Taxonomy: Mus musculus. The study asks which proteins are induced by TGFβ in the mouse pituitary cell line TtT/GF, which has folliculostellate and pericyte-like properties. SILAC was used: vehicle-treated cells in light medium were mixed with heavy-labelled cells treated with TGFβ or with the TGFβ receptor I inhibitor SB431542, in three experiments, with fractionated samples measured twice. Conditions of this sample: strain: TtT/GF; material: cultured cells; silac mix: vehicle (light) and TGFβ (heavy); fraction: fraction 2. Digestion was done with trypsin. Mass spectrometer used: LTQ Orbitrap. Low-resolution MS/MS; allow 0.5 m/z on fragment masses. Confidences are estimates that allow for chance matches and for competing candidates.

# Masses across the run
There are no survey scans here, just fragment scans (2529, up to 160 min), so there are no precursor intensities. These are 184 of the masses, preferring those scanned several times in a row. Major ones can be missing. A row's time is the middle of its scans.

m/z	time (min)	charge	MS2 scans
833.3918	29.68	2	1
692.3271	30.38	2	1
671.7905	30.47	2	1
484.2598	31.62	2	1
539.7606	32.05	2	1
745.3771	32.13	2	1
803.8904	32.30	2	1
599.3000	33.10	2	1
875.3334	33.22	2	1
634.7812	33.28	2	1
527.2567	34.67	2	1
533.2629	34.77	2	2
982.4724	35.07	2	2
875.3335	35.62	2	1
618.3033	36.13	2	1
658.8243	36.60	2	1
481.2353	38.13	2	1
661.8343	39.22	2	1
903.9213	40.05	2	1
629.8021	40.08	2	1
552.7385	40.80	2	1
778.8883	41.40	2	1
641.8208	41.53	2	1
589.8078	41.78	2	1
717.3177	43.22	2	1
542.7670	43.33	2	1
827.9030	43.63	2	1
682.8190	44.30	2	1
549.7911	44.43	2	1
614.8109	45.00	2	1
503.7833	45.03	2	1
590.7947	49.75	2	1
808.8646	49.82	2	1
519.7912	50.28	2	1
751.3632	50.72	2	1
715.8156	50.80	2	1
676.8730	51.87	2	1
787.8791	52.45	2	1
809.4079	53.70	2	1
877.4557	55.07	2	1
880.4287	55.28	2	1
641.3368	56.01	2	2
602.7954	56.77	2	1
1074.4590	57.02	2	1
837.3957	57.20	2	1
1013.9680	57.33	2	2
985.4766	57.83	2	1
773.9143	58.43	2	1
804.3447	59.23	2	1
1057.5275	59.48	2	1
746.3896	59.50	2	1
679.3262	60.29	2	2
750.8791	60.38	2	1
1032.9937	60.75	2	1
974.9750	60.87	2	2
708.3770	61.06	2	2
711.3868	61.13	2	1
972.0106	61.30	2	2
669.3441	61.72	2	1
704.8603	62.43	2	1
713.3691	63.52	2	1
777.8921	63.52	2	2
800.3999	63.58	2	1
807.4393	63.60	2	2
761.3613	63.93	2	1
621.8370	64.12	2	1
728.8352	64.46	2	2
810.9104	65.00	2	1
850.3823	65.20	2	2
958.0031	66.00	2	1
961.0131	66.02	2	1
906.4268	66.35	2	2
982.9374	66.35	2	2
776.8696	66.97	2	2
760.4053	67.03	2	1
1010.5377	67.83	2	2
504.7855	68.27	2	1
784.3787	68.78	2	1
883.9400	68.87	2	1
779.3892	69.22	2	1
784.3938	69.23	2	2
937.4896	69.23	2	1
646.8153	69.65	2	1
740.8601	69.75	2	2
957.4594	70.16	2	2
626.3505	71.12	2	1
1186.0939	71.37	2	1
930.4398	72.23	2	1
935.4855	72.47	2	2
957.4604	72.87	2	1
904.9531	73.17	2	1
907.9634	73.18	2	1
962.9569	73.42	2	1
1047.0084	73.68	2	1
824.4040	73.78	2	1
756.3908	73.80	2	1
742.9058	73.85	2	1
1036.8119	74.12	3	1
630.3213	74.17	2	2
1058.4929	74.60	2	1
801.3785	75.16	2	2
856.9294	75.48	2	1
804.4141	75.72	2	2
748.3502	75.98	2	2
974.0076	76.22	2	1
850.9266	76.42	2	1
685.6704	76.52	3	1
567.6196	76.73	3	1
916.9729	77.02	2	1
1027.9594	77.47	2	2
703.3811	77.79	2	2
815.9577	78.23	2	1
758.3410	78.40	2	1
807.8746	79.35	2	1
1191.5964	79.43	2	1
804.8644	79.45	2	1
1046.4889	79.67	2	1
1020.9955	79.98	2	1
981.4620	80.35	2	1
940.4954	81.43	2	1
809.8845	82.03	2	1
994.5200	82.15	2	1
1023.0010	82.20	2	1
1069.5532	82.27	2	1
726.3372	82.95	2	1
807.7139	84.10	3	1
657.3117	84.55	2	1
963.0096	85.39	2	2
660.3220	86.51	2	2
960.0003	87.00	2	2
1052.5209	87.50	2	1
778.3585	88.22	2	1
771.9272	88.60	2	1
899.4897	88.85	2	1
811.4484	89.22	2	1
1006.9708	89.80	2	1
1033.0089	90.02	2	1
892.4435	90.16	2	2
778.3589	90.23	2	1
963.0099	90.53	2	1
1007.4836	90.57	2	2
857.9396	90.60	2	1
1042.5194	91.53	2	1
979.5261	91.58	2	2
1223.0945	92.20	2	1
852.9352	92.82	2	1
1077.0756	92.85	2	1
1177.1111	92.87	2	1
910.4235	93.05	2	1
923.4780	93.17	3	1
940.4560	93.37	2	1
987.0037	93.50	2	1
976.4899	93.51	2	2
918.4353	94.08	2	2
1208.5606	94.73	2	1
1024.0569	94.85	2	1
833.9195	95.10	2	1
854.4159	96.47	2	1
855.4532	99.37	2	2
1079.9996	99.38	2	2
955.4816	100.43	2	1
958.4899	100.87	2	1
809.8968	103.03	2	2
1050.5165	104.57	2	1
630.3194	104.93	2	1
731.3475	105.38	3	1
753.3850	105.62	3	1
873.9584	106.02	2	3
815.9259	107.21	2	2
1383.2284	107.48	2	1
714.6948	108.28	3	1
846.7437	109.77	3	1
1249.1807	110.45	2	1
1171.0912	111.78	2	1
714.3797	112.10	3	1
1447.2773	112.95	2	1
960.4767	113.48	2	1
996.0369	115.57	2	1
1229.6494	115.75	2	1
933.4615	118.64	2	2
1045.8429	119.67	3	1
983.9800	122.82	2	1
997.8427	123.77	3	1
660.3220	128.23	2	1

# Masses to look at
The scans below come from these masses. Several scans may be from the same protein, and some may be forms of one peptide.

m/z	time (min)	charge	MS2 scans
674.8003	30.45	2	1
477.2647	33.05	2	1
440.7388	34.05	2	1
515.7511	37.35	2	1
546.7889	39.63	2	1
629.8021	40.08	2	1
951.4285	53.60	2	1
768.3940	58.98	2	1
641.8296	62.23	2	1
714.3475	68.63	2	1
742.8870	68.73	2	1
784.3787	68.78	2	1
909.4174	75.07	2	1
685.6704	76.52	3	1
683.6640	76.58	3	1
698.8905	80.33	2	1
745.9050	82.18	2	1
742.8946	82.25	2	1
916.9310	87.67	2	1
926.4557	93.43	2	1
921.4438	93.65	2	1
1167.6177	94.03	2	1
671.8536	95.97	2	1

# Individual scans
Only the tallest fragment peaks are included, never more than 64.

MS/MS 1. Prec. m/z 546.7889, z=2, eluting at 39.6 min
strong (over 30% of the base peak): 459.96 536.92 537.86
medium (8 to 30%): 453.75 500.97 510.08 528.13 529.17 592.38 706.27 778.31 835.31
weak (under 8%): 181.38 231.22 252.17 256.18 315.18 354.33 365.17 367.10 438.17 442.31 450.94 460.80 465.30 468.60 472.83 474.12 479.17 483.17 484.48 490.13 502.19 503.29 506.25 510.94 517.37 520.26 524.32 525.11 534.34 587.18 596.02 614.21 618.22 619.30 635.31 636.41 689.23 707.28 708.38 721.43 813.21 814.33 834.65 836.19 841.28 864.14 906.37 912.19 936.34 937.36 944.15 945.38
Peptide matches:
- ADAGGELNLAR[Label:13C(6)]: very strong, 99%
Identified fragments: 252.17: y2, 365.17: y3, 479.17: y4, 592.38: y5, 721.43: y6, 778.31: y7, 835.31: y8, 906.37: y9, 453.75: y9 2+, 500.97: b6, 614.21: b7, 841.28: b9, 912.19: b10, 483.17: b6-H2O, 836.19: y8 13C

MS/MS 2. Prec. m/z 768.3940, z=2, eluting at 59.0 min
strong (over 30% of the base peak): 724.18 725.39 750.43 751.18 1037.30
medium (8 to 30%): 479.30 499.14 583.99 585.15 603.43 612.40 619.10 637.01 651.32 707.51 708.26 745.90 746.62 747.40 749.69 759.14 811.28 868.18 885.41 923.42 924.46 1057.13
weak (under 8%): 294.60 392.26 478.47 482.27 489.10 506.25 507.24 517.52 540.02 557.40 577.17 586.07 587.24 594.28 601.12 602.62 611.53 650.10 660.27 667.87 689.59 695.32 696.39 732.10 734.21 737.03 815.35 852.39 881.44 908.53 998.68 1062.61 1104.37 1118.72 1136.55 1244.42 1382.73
Peptide matches:
- GDINVLLC[Carbamidomethyl]GDPGTAK[Label:13C(6)]: very strong, 99%
Identified fragments: 479.30: y5, 651.32: y7, 811.28: y8, 924.46: y9, 1037.30: y10, 499.14: b5, 612.40: b6, 885.41: b8, 577.17: y6-NH3, 482.27: b5-NH3, 707.51: b7-H2O, 708.26: b7-NH3, 759.14: precursor-H2O 2+

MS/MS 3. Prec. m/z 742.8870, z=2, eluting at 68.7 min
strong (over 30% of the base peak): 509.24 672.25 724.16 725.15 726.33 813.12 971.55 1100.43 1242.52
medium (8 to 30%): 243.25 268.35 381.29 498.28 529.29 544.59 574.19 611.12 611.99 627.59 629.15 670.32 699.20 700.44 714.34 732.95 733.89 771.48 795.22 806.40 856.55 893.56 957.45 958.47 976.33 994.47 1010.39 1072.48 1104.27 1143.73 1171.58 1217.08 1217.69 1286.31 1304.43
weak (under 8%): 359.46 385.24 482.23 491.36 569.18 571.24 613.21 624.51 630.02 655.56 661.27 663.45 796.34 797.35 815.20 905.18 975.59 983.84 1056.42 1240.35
Peptide matches:
- LEAAEDIAYQLSR[Label:13C(6)]: very strong, 99%
Identified fragments: 381.29: y3, 509.24: y4, 672.25: y5, 856.55: y7, 971.55: y8, 1100.43: y9, 1171.58: y10, 1242.52: y11, 243.25: b2, 385.24: b4, 629.15: b6, 813.12: b8, 976.33: b9, 1104.27: b10, 1217.69: b11, 1304.43: b12, 491.36: y4-H2O, 611.12: b6-H2O, 724.16: b7-H2O, 795.22: b8-H2O, 733.89: precursor-H2O 2+, 611.99: b6-H2O 13C, 630.02: b6 13C, 796.34: b8-H2O 13C

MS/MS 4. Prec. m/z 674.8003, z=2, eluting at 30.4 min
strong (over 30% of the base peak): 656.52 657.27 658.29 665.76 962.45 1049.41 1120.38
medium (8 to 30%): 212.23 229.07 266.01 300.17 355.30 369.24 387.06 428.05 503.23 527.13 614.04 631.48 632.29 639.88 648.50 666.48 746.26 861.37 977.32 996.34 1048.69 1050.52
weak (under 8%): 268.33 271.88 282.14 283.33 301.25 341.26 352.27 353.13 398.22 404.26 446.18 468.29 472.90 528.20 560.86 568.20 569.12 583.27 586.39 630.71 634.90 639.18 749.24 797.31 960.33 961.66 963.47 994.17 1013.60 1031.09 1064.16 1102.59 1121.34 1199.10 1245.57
Peptide matches:
- NNASTDYDLSDK[Label:13C(6)]: very strong, 99%
Identified fragments: 268.33: y2, 355.30: y3, 468.29: y4, 583.27: y5, 746.26: y6, 861.37: y7, 962.45: y8, 1049.41: y9, 1120.38: y10, 560.86: y10 2+, 229.07: b2, 300.17: b3, 387.06: b4, 1102.59: y10-H2O, 212.23: b2-NH3, 282.14: b3-H2O, 369.24: b4-H2O, 749.24: b7-NH3, 977.32: b9-NH3, 665.76: precursor-H2O 2+, 963.47: y8 13C, 1050.52: y9 13C, 1121.34: y10 13C

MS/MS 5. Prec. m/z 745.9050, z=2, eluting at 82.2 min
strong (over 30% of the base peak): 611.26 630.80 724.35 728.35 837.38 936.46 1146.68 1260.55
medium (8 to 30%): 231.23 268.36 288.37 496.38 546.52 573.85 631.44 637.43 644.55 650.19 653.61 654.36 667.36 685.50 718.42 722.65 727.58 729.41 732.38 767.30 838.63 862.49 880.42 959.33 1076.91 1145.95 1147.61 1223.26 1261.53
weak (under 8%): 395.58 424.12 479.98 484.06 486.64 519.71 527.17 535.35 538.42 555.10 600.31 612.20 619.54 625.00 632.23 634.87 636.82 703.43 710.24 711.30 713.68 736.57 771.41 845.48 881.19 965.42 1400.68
Peptide matches:
- TENPLVLIDEVDK[Label:13C(6)]: very strong, 99%
Identified fragments: 268.36: y2, 496.38: y4, 611.26: y5, 724.35: y6, 837.38: y7, 936.46: y8, 1146.68: y10, 573.85: y10 2+, 1260.55: y11, 630.80: y11 2+, 231.23: b2, 555.10: b5, 654.36: b6, 767.30: b7, 880.42: b8, 424.12: b4-H2O, 637.43: b6-NH3, 862.49: b8-H2O, 527.17: a5, 612.20: y5 13C, 1147.61: y10 13C, 1261.53: y11 13C

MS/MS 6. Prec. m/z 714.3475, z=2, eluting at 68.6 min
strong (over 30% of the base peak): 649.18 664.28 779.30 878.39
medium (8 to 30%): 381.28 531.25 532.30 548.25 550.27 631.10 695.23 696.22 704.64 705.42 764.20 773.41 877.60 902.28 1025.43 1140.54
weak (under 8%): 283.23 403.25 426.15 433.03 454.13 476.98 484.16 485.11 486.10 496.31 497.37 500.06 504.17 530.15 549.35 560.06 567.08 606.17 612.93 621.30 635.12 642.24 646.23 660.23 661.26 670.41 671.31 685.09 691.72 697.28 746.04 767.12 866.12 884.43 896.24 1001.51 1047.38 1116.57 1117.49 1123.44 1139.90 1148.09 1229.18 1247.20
Peptide matches:
- ASEDFVDPWTVR[Label:13C(6)]: very strong, 99%
Identified fragments: 664.28: y5, 779.30: y6, 878.39: y7, 1025.43: y8, 1140.54: y9, 649.18: b6, 764.20: b7, 1047.38: b9, 646.23: y5-H2O, 1123.44: y9-NH3, 631.10: b6-H2O, 381.28: y3 or y6-H2O 2+, 550.27: y4-NH3 or b5

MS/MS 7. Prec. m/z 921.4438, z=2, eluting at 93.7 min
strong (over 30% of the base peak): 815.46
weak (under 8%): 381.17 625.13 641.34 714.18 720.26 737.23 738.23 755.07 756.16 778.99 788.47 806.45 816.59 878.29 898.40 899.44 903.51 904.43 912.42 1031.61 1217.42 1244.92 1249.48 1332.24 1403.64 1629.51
Peptide matches:
- IVPEGEWDQFMESLR[Label:13C(6)]: very strong, 99%
Identified fragments: 381.17: y3, 641.34: y5, 1217.42: y9, 815.46: y13 2+, 806.45: y13-H2O 2+

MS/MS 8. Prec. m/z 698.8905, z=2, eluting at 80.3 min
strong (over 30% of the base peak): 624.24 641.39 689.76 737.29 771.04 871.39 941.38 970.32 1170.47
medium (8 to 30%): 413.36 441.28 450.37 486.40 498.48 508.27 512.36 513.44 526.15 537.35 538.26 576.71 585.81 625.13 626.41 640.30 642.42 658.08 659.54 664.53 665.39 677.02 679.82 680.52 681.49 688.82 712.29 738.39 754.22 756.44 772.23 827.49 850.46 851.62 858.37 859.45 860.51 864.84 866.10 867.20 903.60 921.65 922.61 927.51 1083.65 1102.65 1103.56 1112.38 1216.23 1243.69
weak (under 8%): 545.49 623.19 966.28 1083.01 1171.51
Peptide matches:
- LLSLVDDEAFIR[Label:13C(6)]: very strong, 99%
Identified fragments: 441.28: y3, 512.36: y4, 871.39: y7, 970.32: y8, 1083.65: y9, 1170.47: y10, 585.81: y10 2+, 1103.56: b10, 508.27: b5-H2O, 641.39: y5 or b6, 756.44: y6 or b7, 689.76: precursor-H2O 2+, 513.44: y4 13C, 1171.51: y10 13C

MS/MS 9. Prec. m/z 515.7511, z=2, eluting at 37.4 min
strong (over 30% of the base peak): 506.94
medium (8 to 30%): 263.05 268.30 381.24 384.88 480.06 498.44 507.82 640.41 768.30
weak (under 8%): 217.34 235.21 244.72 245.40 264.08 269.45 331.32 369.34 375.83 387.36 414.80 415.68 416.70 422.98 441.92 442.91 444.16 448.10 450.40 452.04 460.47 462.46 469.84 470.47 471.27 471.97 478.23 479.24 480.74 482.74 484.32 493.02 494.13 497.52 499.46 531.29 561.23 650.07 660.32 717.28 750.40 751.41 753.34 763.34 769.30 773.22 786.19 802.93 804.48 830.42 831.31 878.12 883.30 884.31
Peptide matches:
- FDQC[Carbamidomethyl]VLDK[Label:13C(6)]: very strong, 99%
Identified fragments: 268.30: y2, 381.24: y3, 480.06: y4, 640.41: y5, 768.30: y6, 384.88: y6 2+, 883.30: y7, 263.05: b2, 650.07: b5, 763.34: b6, 506.94: precursor-H2O 2+, 769.30: y6 13C, 884.31: y7 13C

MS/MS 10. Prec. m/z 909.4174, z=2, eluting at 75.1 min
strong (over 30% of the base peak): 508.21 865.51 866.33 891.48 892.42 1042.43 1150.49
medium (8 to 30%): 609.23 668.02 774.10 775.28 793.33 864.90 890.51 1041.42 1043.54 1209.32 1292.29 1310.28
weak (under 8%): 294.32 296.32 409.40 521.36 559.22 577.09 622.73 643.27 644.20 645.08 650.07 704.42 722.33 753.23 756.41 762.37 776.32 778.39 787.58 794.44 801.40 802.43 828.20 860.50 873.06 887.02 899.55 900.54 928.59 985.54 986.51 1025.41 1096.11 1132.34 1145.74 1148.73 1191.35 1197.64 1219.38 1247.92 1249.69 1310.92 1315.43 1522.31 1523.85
Peptide matches:
- FFGGC[Carbamidomethyl]VPEMALTPDDR[Label:13C(6)]: very strong, 99%
Identified fragments: 508.21: y4, 609.23: y5, 722.33: y6, 793.33: y7, 1150.49: y10, 1249.69: y11, 762.37: y14 2+, 1025.41: b9, 1209.32: b11, 775.28: y7-H2O, 866.33: a8, 900.54: precursor-H2O 2+, 794.44: y7 13C

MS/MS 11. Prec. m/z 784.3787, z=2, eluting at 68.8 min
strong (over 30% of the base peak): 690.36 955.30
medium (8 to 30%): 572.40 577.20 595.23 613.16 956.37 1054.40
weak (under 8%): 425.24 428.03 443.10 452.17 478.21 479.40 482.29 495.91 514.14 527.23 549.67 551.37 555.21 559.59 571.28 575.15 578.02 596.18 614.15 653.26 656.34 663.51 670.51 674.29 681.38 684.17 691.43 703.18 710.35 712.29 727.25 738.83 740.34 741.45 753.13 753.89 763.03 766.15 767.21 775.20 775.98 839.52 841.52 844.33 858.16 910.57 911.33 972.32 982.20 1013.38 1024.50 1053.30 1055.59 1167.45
Peptide matches:
- TSPDLVPMGDWTSR[Label:13C(6)]: very strong, 99%
Identified fragments: 555.21: y4, 955.30: y8, 478.21: y8 2+, 1054.40: y9, 1167.45: y10, 690.36: y12 2+, 514.14: b5, 613.16: b6, 595.23: b6-H2O, 775.20: precursor-H2O 2+, 596.18: b6-H2O 13C, 614.15: b6 13C, 956.37: y8 13C, 1055.59: y9 13C

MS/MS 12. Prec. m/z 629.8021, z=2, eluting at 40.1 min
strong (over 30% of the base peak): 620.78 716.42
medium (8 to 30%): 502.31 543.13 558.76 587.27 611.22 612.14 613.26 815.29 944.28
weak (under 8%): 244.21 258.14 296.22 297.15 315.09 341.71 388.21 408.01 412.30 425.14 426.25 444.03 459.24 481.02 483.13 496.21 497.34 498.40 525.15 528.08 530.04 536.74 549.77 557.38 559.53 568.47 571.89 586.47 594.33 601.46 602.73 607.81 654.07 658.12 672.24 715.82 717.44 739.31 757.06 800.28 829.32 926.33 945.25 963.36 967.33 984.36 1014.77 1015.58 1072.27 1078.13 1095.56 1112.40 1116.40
Peptide matches:
- AATADLEQYDR[Label:13C(6)]: very strong, 99%
Identified fragments: 296.22: y2, 459.24: y3, 587.27: y4, 716.42: y5, 829.32: y6, 944.28: y7, 1015.58: y8, 1116.40: y9, 558.76: y9 2+, 244.21: b3, 315.09: b4, 543.13: b6, 672.24: b7, 800.28: b8, 963.36: b9, 525.15: b6-H2O, 620.78: precursor-H2O 2+, 717.44: y5 13C

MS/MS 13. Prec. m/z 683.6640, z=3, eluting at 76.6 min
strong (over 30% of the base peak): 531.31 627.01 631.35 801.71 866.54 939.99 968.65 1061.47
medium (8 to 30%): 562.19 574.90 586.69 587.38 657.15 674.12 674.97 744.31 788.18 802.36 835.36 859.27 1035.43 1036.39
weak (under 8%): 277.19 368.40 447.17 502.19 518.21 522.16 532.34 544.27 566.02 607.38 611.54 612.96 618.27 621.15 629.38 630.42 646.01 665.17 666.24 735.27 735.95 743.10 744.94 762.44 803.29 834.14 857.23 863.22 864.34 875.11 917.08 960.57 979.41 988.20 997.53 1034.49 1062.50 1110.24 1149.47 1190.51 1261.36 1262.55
Peptide matches:
- LGFEDLIAEPETTHSFDK: very strong, 99%
Identified fragments: 835.36: y7, 1061.47: y9, 531.31: y9 2+, 1190.51: y10, 1261.36: y11, 631.35: y11 2+, 744.31: y13 2+, 801.71: y14 2+, 866.54: y15 2+, 939.99: y16 2+, 627.01: y16 3+, 968.65: y17 2+, 447.17: b4, 562.19: b5, 788.18: b7, 859.27: b8, 586.69: y10-H2O 2+, 657.15: b6-H2O, 1062.50: y9 13C, 1262.55: y11 13C

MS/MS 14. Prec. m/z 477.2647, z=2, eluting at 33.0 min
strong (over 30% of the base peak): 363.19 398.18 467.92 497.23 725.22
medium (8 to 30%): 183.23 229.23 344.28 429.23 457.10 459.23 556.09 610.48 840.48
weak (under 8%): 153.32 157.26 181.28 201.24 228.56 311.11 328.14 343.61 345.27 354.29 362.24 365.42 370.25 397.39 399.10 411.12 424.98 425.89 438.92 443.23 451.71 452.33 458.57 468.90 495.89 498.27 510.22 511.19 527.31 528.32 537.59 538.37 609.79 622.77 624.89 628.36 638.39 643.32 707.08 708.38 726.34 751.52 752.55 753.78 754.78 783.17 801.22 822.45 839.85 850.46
Peptide matches:
- LDDLVSTGK[Label:13C(6)]: very strong, 99%
Identified fragments: 311.11: y3, 398.18: y4, 497.23: y5, 610.48: y6, 725.22: y7, 363.19: y7 2+, 840.48: y8, 229.23: b2, 344.28: b3, 457.10: b4, 556.09: b5, 643.32: b6, 708.38: y7-NH3, 201.24: a2, 429.23: a4, 528.32: a5, 467.92: precursor-H2O 2+, 399.10: y4 13C, 498.27: y5 13C

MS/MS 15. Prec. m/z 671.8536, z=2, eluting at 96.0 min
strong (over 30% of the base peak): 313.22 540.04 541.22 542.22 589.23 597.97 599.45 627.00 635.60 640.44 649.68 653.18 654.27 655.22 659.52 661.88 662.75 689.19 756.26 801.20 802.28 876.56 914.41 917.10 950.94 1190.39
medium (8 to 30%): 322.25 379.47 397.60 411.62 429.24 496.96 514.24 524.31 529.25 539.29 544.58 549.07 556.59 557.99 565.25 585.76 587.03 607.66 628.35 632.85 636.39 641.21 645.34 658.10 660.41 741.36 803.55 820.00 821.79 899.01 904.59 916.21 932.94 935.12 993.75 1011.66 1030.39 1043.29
Peptide matches:
- GIEELFLDLC[Carbamidomethyl]K[Label:13C(6)]: very strong, 99%
Identified fragments: 313.22: y2, 541.22: y4, 654.27: y5, 801.20: y6, 914.41: y7, 1043.29: y8, 587.03: y9 2+, 429.24: b4, 689.19: b6, 802.28: b7, 1030.39: b9, 1190.39: b10, 524.31: b5-H2O or y4-NH3, 655.22: y5 13C

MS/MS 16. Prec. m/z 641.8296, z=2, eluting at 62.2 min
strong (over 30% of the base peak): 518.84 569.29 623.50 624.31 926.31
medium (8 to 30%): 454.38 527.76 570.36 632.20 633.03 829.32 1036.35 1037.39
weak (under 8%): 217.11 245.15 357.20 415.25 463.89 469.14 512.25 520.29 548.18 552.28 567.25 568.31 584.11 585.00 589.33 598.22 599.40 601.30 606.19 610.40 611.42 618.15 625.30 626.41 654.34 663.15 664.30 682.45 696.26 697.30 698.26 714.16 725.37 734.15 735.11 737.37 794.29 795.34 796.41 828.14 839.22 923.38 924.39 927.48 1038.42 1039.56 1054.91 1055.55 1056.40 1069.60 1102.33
Peptide matches:
- LDQPFIDC[Carbamidomethyl]IR[Label:13C(6)]: very strong, 99%
Identified fragments: 569.29: y4, 682.45: y5, 926.31: y7, 527.76: y8 2+, 357.20: b3, 601.30: b5, 552.28: y4-NH3, 1036.35: y8-H2O, 1037.39: y8-NH3, 518.84: y8-H2O 2+, 454.38: y3 or b4, 829.32: b7 or y6, 633.03: precursor-H2O 2+, 570.36: y4 13C, 927.48: y7 13C, 1038.42: y8-NH3 13C

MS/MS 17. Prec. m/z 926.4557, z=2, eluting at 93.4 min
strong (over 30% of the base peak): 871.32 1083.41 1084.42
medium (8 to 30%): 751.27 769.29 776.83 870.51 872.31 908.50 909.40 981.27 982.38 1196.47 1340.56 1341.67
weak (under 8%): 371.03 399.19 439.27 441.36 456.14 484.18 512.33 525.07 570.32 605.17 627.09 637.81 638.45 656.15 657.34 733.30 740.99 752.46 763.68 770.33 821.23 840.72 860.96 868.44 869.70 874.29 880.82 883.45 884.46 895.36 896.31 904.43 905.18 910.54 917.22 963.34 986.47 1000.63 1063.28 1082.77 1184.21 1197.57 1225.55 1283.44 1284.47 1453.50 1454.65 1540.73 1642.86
Peptide matches:
- LPGMIGSLPDPFGEEMR[Label:13C(6)]: very strong, 99%
Identified fragments: 627.09: y5, 871.32: y7, 986.47: y8, 1083.41: y9, 1196.47: y10, 1283.44: y11, 1340.56: y12, 399.19: b4, 512.33: b5, 656.15: b7, 769.29: b8, 981.27: b10, 1225.55: b12, 1540.73: b15, 751.27: b8-H2O, 963.34: b10-H2O, 371.03: a4, 484.18: a5, 657.34: b7 13C, 752.46: b8-H2O 13C, 770.33: b8 13C, 872.31: y7 13C, 982.38: b10 13C, 1084.42: y9 13C, 1284.47: y11 13C, 1341.67: y12 13C

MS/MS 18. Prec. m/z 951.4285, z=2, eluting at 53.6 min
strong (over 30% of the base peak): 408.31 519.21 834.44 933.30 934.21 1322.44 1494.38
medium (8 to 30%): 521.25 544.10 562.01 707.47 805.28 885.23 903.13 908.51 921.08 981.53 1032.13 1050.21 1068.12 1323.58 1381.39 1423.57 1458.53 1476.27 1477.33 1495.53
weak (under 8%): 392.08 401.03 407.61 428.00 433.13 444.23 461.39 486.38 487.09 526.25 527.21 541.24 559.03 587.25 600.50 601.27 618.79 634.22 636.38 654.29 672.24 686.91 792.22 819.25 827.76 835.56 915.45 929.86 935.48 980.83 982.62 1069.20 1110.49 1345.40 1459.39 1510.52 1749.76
Peptide matches:
- SC[Carbamidomethyl]GSSTPDEFPTDIPGTK[Label:13C(6)]: very strong, 99%
Identified fragments: 408.31: y4, 521.25: y5, 636.38: y6, 834.44: y8, 981.53: y9, 1110.49: y10, 1322.44: y12, 1423.57: y13, 1510.52: y14, 827.76: y16 2+, 392.08: b4, 792.22: b8, 921.08: b9, 1068.12: b10, 1381.39: b13, 1494.38: b14, 1749.76: b17, 562.01: b6-H2O, 903.13: b9-H2O, 1050.21: b10-H2O, 835.56: y8 13C, 982.62: y9 13C, 1069.20: b10 13C, 1323.58: y12 13C, 1495.53: b14 13C

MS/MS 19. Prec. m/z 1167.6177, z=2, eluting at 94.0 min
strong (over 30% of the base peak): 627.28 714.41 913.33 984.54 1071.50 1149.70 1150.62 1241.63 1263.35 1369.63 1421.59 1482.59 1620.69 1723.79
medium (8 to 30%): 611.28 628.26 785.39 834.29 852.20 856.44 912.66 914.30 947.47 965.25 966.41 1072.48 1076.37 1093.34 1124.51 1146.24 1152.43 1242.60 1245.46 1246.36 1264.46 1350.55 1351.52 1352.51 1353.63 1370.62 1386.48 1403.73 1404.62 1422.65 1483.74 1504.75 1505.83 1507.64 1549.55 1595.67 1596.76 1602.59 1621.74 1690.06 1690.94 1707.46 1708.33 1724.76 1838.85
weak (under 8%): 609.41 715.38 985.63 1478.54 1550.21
Peptide matches:
- GPLLDDGALLQAVSAGAASPEFTK[Label:13C(6)]: very strong, 99%
Identified fragments: 627.28: y5, 714.41: y6, 785.39: y7, 856.44: y8, 913.33: y9, 984.54: y10, 1071.50: y11, 1241.63: y13, 1369.63: y14, 1482.59: y15, 1595.67: y16, 1723.79: y18, 1838.85: y19, 611.28: b6, 852.20: b9, 965.25: b10, 1093.34: b11, 1263.35: b13, 1350.55: b14, 1421.59: b15, 1478.54: b16, 1549.55: b17, 1620.69: b18, 609.41: y5-H2O, 1152.43: y12-H2O, 1351.52: y14-H2O, 1352.51: y14-NH3, 834.29: b9-H2O, 947.47: b10-H2O, 1076.37: b11-NH3, 1245.46: b13-H2O, 1403.73: b15-H2O, 1602.59: b18-H2O, 628.26: y5 13C, 715.38: y6 13C, 914.30: y9 13C, 966.41: b10 13C, 985.63: y10 13C, 1072.48: y11 13C, 1242.60: y13 13C, 1246.36: b13-H2O 13C, 1264.46: b13 13C, 1353.63: y14-NH3 13C, 1370.62: y14 13C, 1422.65: b15 13C, 1483.74: y15 13C, 1596.76: y16 13C, 1621.74: b18 13C, 1724.76: y18 13C

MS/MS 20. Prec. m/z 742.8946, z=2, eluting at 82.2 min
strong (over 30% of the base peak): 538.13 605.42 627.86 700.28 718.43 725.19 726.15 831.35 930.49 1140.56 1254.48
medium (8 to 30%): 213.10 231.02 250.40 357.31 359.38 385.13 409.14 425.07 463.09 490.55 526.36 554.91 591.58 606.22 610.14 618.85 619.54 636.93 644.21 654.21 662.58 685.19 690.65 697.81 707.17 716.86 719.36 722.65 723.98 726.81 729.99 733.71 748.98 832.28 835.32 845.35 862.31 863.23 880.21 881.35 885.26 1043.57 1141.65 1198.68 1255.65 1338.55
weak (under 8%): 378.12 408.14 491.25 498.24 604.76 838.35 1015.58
Compared with scan 5, the neutral mass is about 6.02 Da lighter. Shared peaks include scan 5's b2 and b6. Shifted by that mass: scan 5's y5 to 605.42, y6 to 718.43, y7 to 831.35, y8 to 930.49, y10 to 1140.56.
Peptide matches:
- TENPLVLIDEVDK: very strong, 99%
Identified fragments: 605.42: y5, 718.43: y6, 831.35: y7, 930.49: y8, 1043.57: y9, 1140.56: y10, 1254.48: y11, 627.86: y11 2+, 231.02: b2, 654.21: b6, 1338.55: b12, 213.10: b2-H2O, 425.07: b4-NH3, 538.13: b5-NH3, 862.31: b8-H2O, 733.71: precursor-H2O 2+, 719.36: y6 13C, 832.28: y7 13C, 863.23: b8-H2O 13C, 1141.65: y10 13C, 1255.65: y11 13C

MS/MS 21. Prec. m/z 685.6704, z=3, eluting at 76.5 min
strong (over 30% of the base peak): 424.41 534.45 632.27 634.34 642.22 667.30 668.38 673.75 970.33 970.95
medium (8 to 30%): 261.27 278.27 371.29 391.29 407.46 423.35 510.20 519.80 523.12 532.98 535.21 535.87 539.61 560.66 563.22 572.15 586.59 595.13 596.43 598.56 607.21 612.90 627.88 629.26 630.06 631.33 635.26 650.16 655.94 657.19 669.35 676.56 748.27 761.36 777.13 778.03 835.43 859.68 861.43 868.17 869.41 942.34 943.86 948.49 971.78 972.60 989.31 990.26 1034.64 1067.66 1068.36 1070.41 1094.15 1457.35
Against scan 13, the neutral mass is about 6.02 Da heavier. Moved by the same mass, divided by the ion's charge: scan 13's y9 to 1067.66, y9 2+ to 534.45, y11 2+ to 634.34, y16 3+ to 629.26.
Peptide matches:
- LGFEDLIAEPETTHSFDK[Label:13C(6)]: weak, 60%
Identified fragments: 970.33: y8, 1067.66: y9, 534.45: y9 2+, 634.34: y11 2+, 423.35: y11 3+, 629.26: y16 3+

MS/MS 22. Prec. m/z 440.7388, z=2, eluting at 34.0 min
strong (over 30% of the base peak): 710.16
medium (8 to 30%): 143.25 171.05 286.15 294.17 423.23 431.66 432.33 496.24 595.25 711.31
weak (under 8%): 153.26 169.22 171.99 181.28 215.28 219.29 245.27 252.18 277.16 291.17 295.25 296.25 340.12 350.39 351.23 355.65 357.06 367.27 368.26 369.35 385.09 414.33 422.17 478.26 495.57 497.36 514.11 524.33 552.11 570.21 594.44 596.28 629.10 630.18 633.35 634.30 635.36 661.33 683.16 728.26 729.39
Peptide matches:
- GLDVEDVK[Label:13C(6)]: very strong, 99%
Identified fragments: 252.18: y2, 496.24: y4, 595.25: y5, 710.16: y6, 171.05: b2, 286.15: b3, 385.09: b4, 629.10: b6, 728.26: b7, 431.66: precursor-H2O 2+, 497.36: y4 13C, 596.28: y5 13C, 630.18: b6 13C, 711.31: y6 13C, 729.39: b7 13C

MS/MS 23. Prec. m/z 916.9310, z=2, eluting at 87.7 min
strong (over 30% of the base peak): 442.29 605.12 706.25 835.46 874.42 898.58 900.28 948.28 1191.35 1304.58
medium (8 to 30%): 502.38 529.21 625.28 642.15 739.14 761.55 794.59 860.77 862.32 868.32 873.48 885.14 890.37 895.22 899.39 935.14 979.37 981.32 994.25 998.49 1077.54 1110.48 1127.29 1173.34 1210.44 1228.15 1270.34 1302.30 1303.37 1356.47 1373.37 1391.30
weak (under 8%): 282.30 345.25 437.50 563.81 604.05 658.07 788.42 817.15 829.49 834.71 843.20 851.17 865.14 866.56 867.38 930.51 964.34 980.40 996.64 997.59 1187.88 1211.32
Peptide matches:
- LDNWLNELETYC[Carbamidomethyl]TR[Label:13C(6)]: very strong, 99%
Identified fragments: 282.30: y2, 442.29: y3, 605.12: y4, 706.25: y5, 835.46: y6, 948.28: y7, 1077.54: y8, 1191.35: y9, 1304.58: y10, 860.77: y13 2+, 529.21: b4, 642.15: b5, 885.14: b7, 998.49: b8, 1127.29: b9, 1391.30: b11, 817.15: y6-H2O, 930.51: y7-H2O, 1173.34: y9-H2O, 625.28: b5-NH3, 739.14: b6-NH3, 868.32: b7-NH3, 981.32: b8-NH3, 1110.48: b9-NH3, 1210.44: b10-H2O

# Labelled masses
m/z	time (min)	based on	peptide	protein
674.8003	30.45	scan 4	NNASTDYDLSDK[Label:13C(6)]	Rpl3
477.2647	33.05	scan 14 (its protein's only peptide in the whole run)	LDDLVSTGK[Label:13C(6)]	Ddx1 (rests on one peptide)
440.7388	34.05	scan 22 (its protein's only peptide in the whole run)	GLDVEDVK[Label:13C(6)]	Ddx17 (or a close relative) (rests on one peptide)
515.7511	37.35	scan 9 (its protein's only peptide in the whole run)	FDQC[Carbamidomethyl]VLDK[Label:13C(6)]	Ndufa8 (rests on one peptide)
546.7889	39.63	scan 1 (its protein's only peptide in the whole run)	ADAGGELNLAR[Label:13C(6)]	Acot2 (rests on one peptide)
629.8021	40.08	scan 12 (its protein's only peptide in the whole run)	AATADLEQYDR[Label:13C(6)]	Nucb2 (rests on one peptide)
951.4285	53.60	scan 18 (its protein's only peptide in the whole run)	SC[Carbamidomethyl]GSSTPDEFPTDIPGTK[Label:13C(6)]	Eif2s3x (rests on one peptide)
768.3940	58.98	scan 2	GDINVLLC[Carbamidomethyl]GDPGTAK[Label:13C(6)]	Mcm2
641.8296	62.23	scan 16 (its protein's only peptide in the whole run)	LDQPFIDC[Carbamidomethyl]IR[Label:13C(6)]	Prepl (rests on one peptide)
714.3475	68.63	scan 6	ASEDFVDPWTVR[Label:13C(6)]	Wars1
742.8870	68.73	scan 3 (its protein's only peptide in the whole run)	LEAAEDIAYQLSR[Label:13C(6)]	Phb1 (rests on one peptide)
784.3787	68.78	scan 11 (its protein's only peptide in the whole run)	TSPDLVPMGDWTSR[Label:13C(6)]	Ap2a2 (rests on one peptide)
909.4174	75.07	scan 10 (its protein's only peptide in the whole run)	FFGGC[Carbamidomethyl]VPEMALTPDDR[Label:13C(6)]	Mars1 (rests on one peptide)
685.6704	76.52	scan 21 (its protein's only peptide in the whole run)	LGFEDLIAEPETTHSFDK[Label:13C(6)] (uncertain)	Cav2, if the peptide is right (rests on one peptide)
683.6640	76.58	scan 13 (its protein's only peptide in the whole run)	LGFEDLIAEPETTHSFDK	Cav2 (rests on one peptide)
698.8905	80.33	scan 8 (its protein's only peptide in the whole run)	LLSLVDDEAFIR[Label:13C(6)]	Pygb (rests on one peptide)
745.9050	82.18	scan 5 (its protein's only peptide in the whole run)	TENPLVLIDEVDK[Label:13C(6)]	Lonp1 (rests on one peptide)
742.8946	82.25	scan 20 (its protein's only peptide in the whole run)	TENPLVLIDEVDK	Lonp1 (rests on one peptide)
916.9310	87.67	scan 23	LDNWLNELETYC[Carbamidomethyl]TR[Label:13C(6)]	Rab18
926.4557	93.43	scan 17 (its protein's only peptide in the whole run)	LPGMIGSLPDPFGEEMR[Label:13C(6)]	Asah1 (rests on one peptide)
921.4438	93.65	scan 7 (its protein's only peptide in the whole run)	IVPEGEWDQFMESLR[Label:13C(6)]	Nsun2 (rests on one peptide)
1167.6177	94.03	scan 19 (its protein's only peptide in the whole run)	GPLLDDGALLQAVSAGAASPEFTK[Label:13C(6)]	Fam98a (rests on one peptide)
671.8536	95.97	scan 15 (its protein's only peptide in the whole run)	GIEELFLDLC[Carbamidomethyl]K[Label:13C(6)]	Rab21 (rests on one peptide)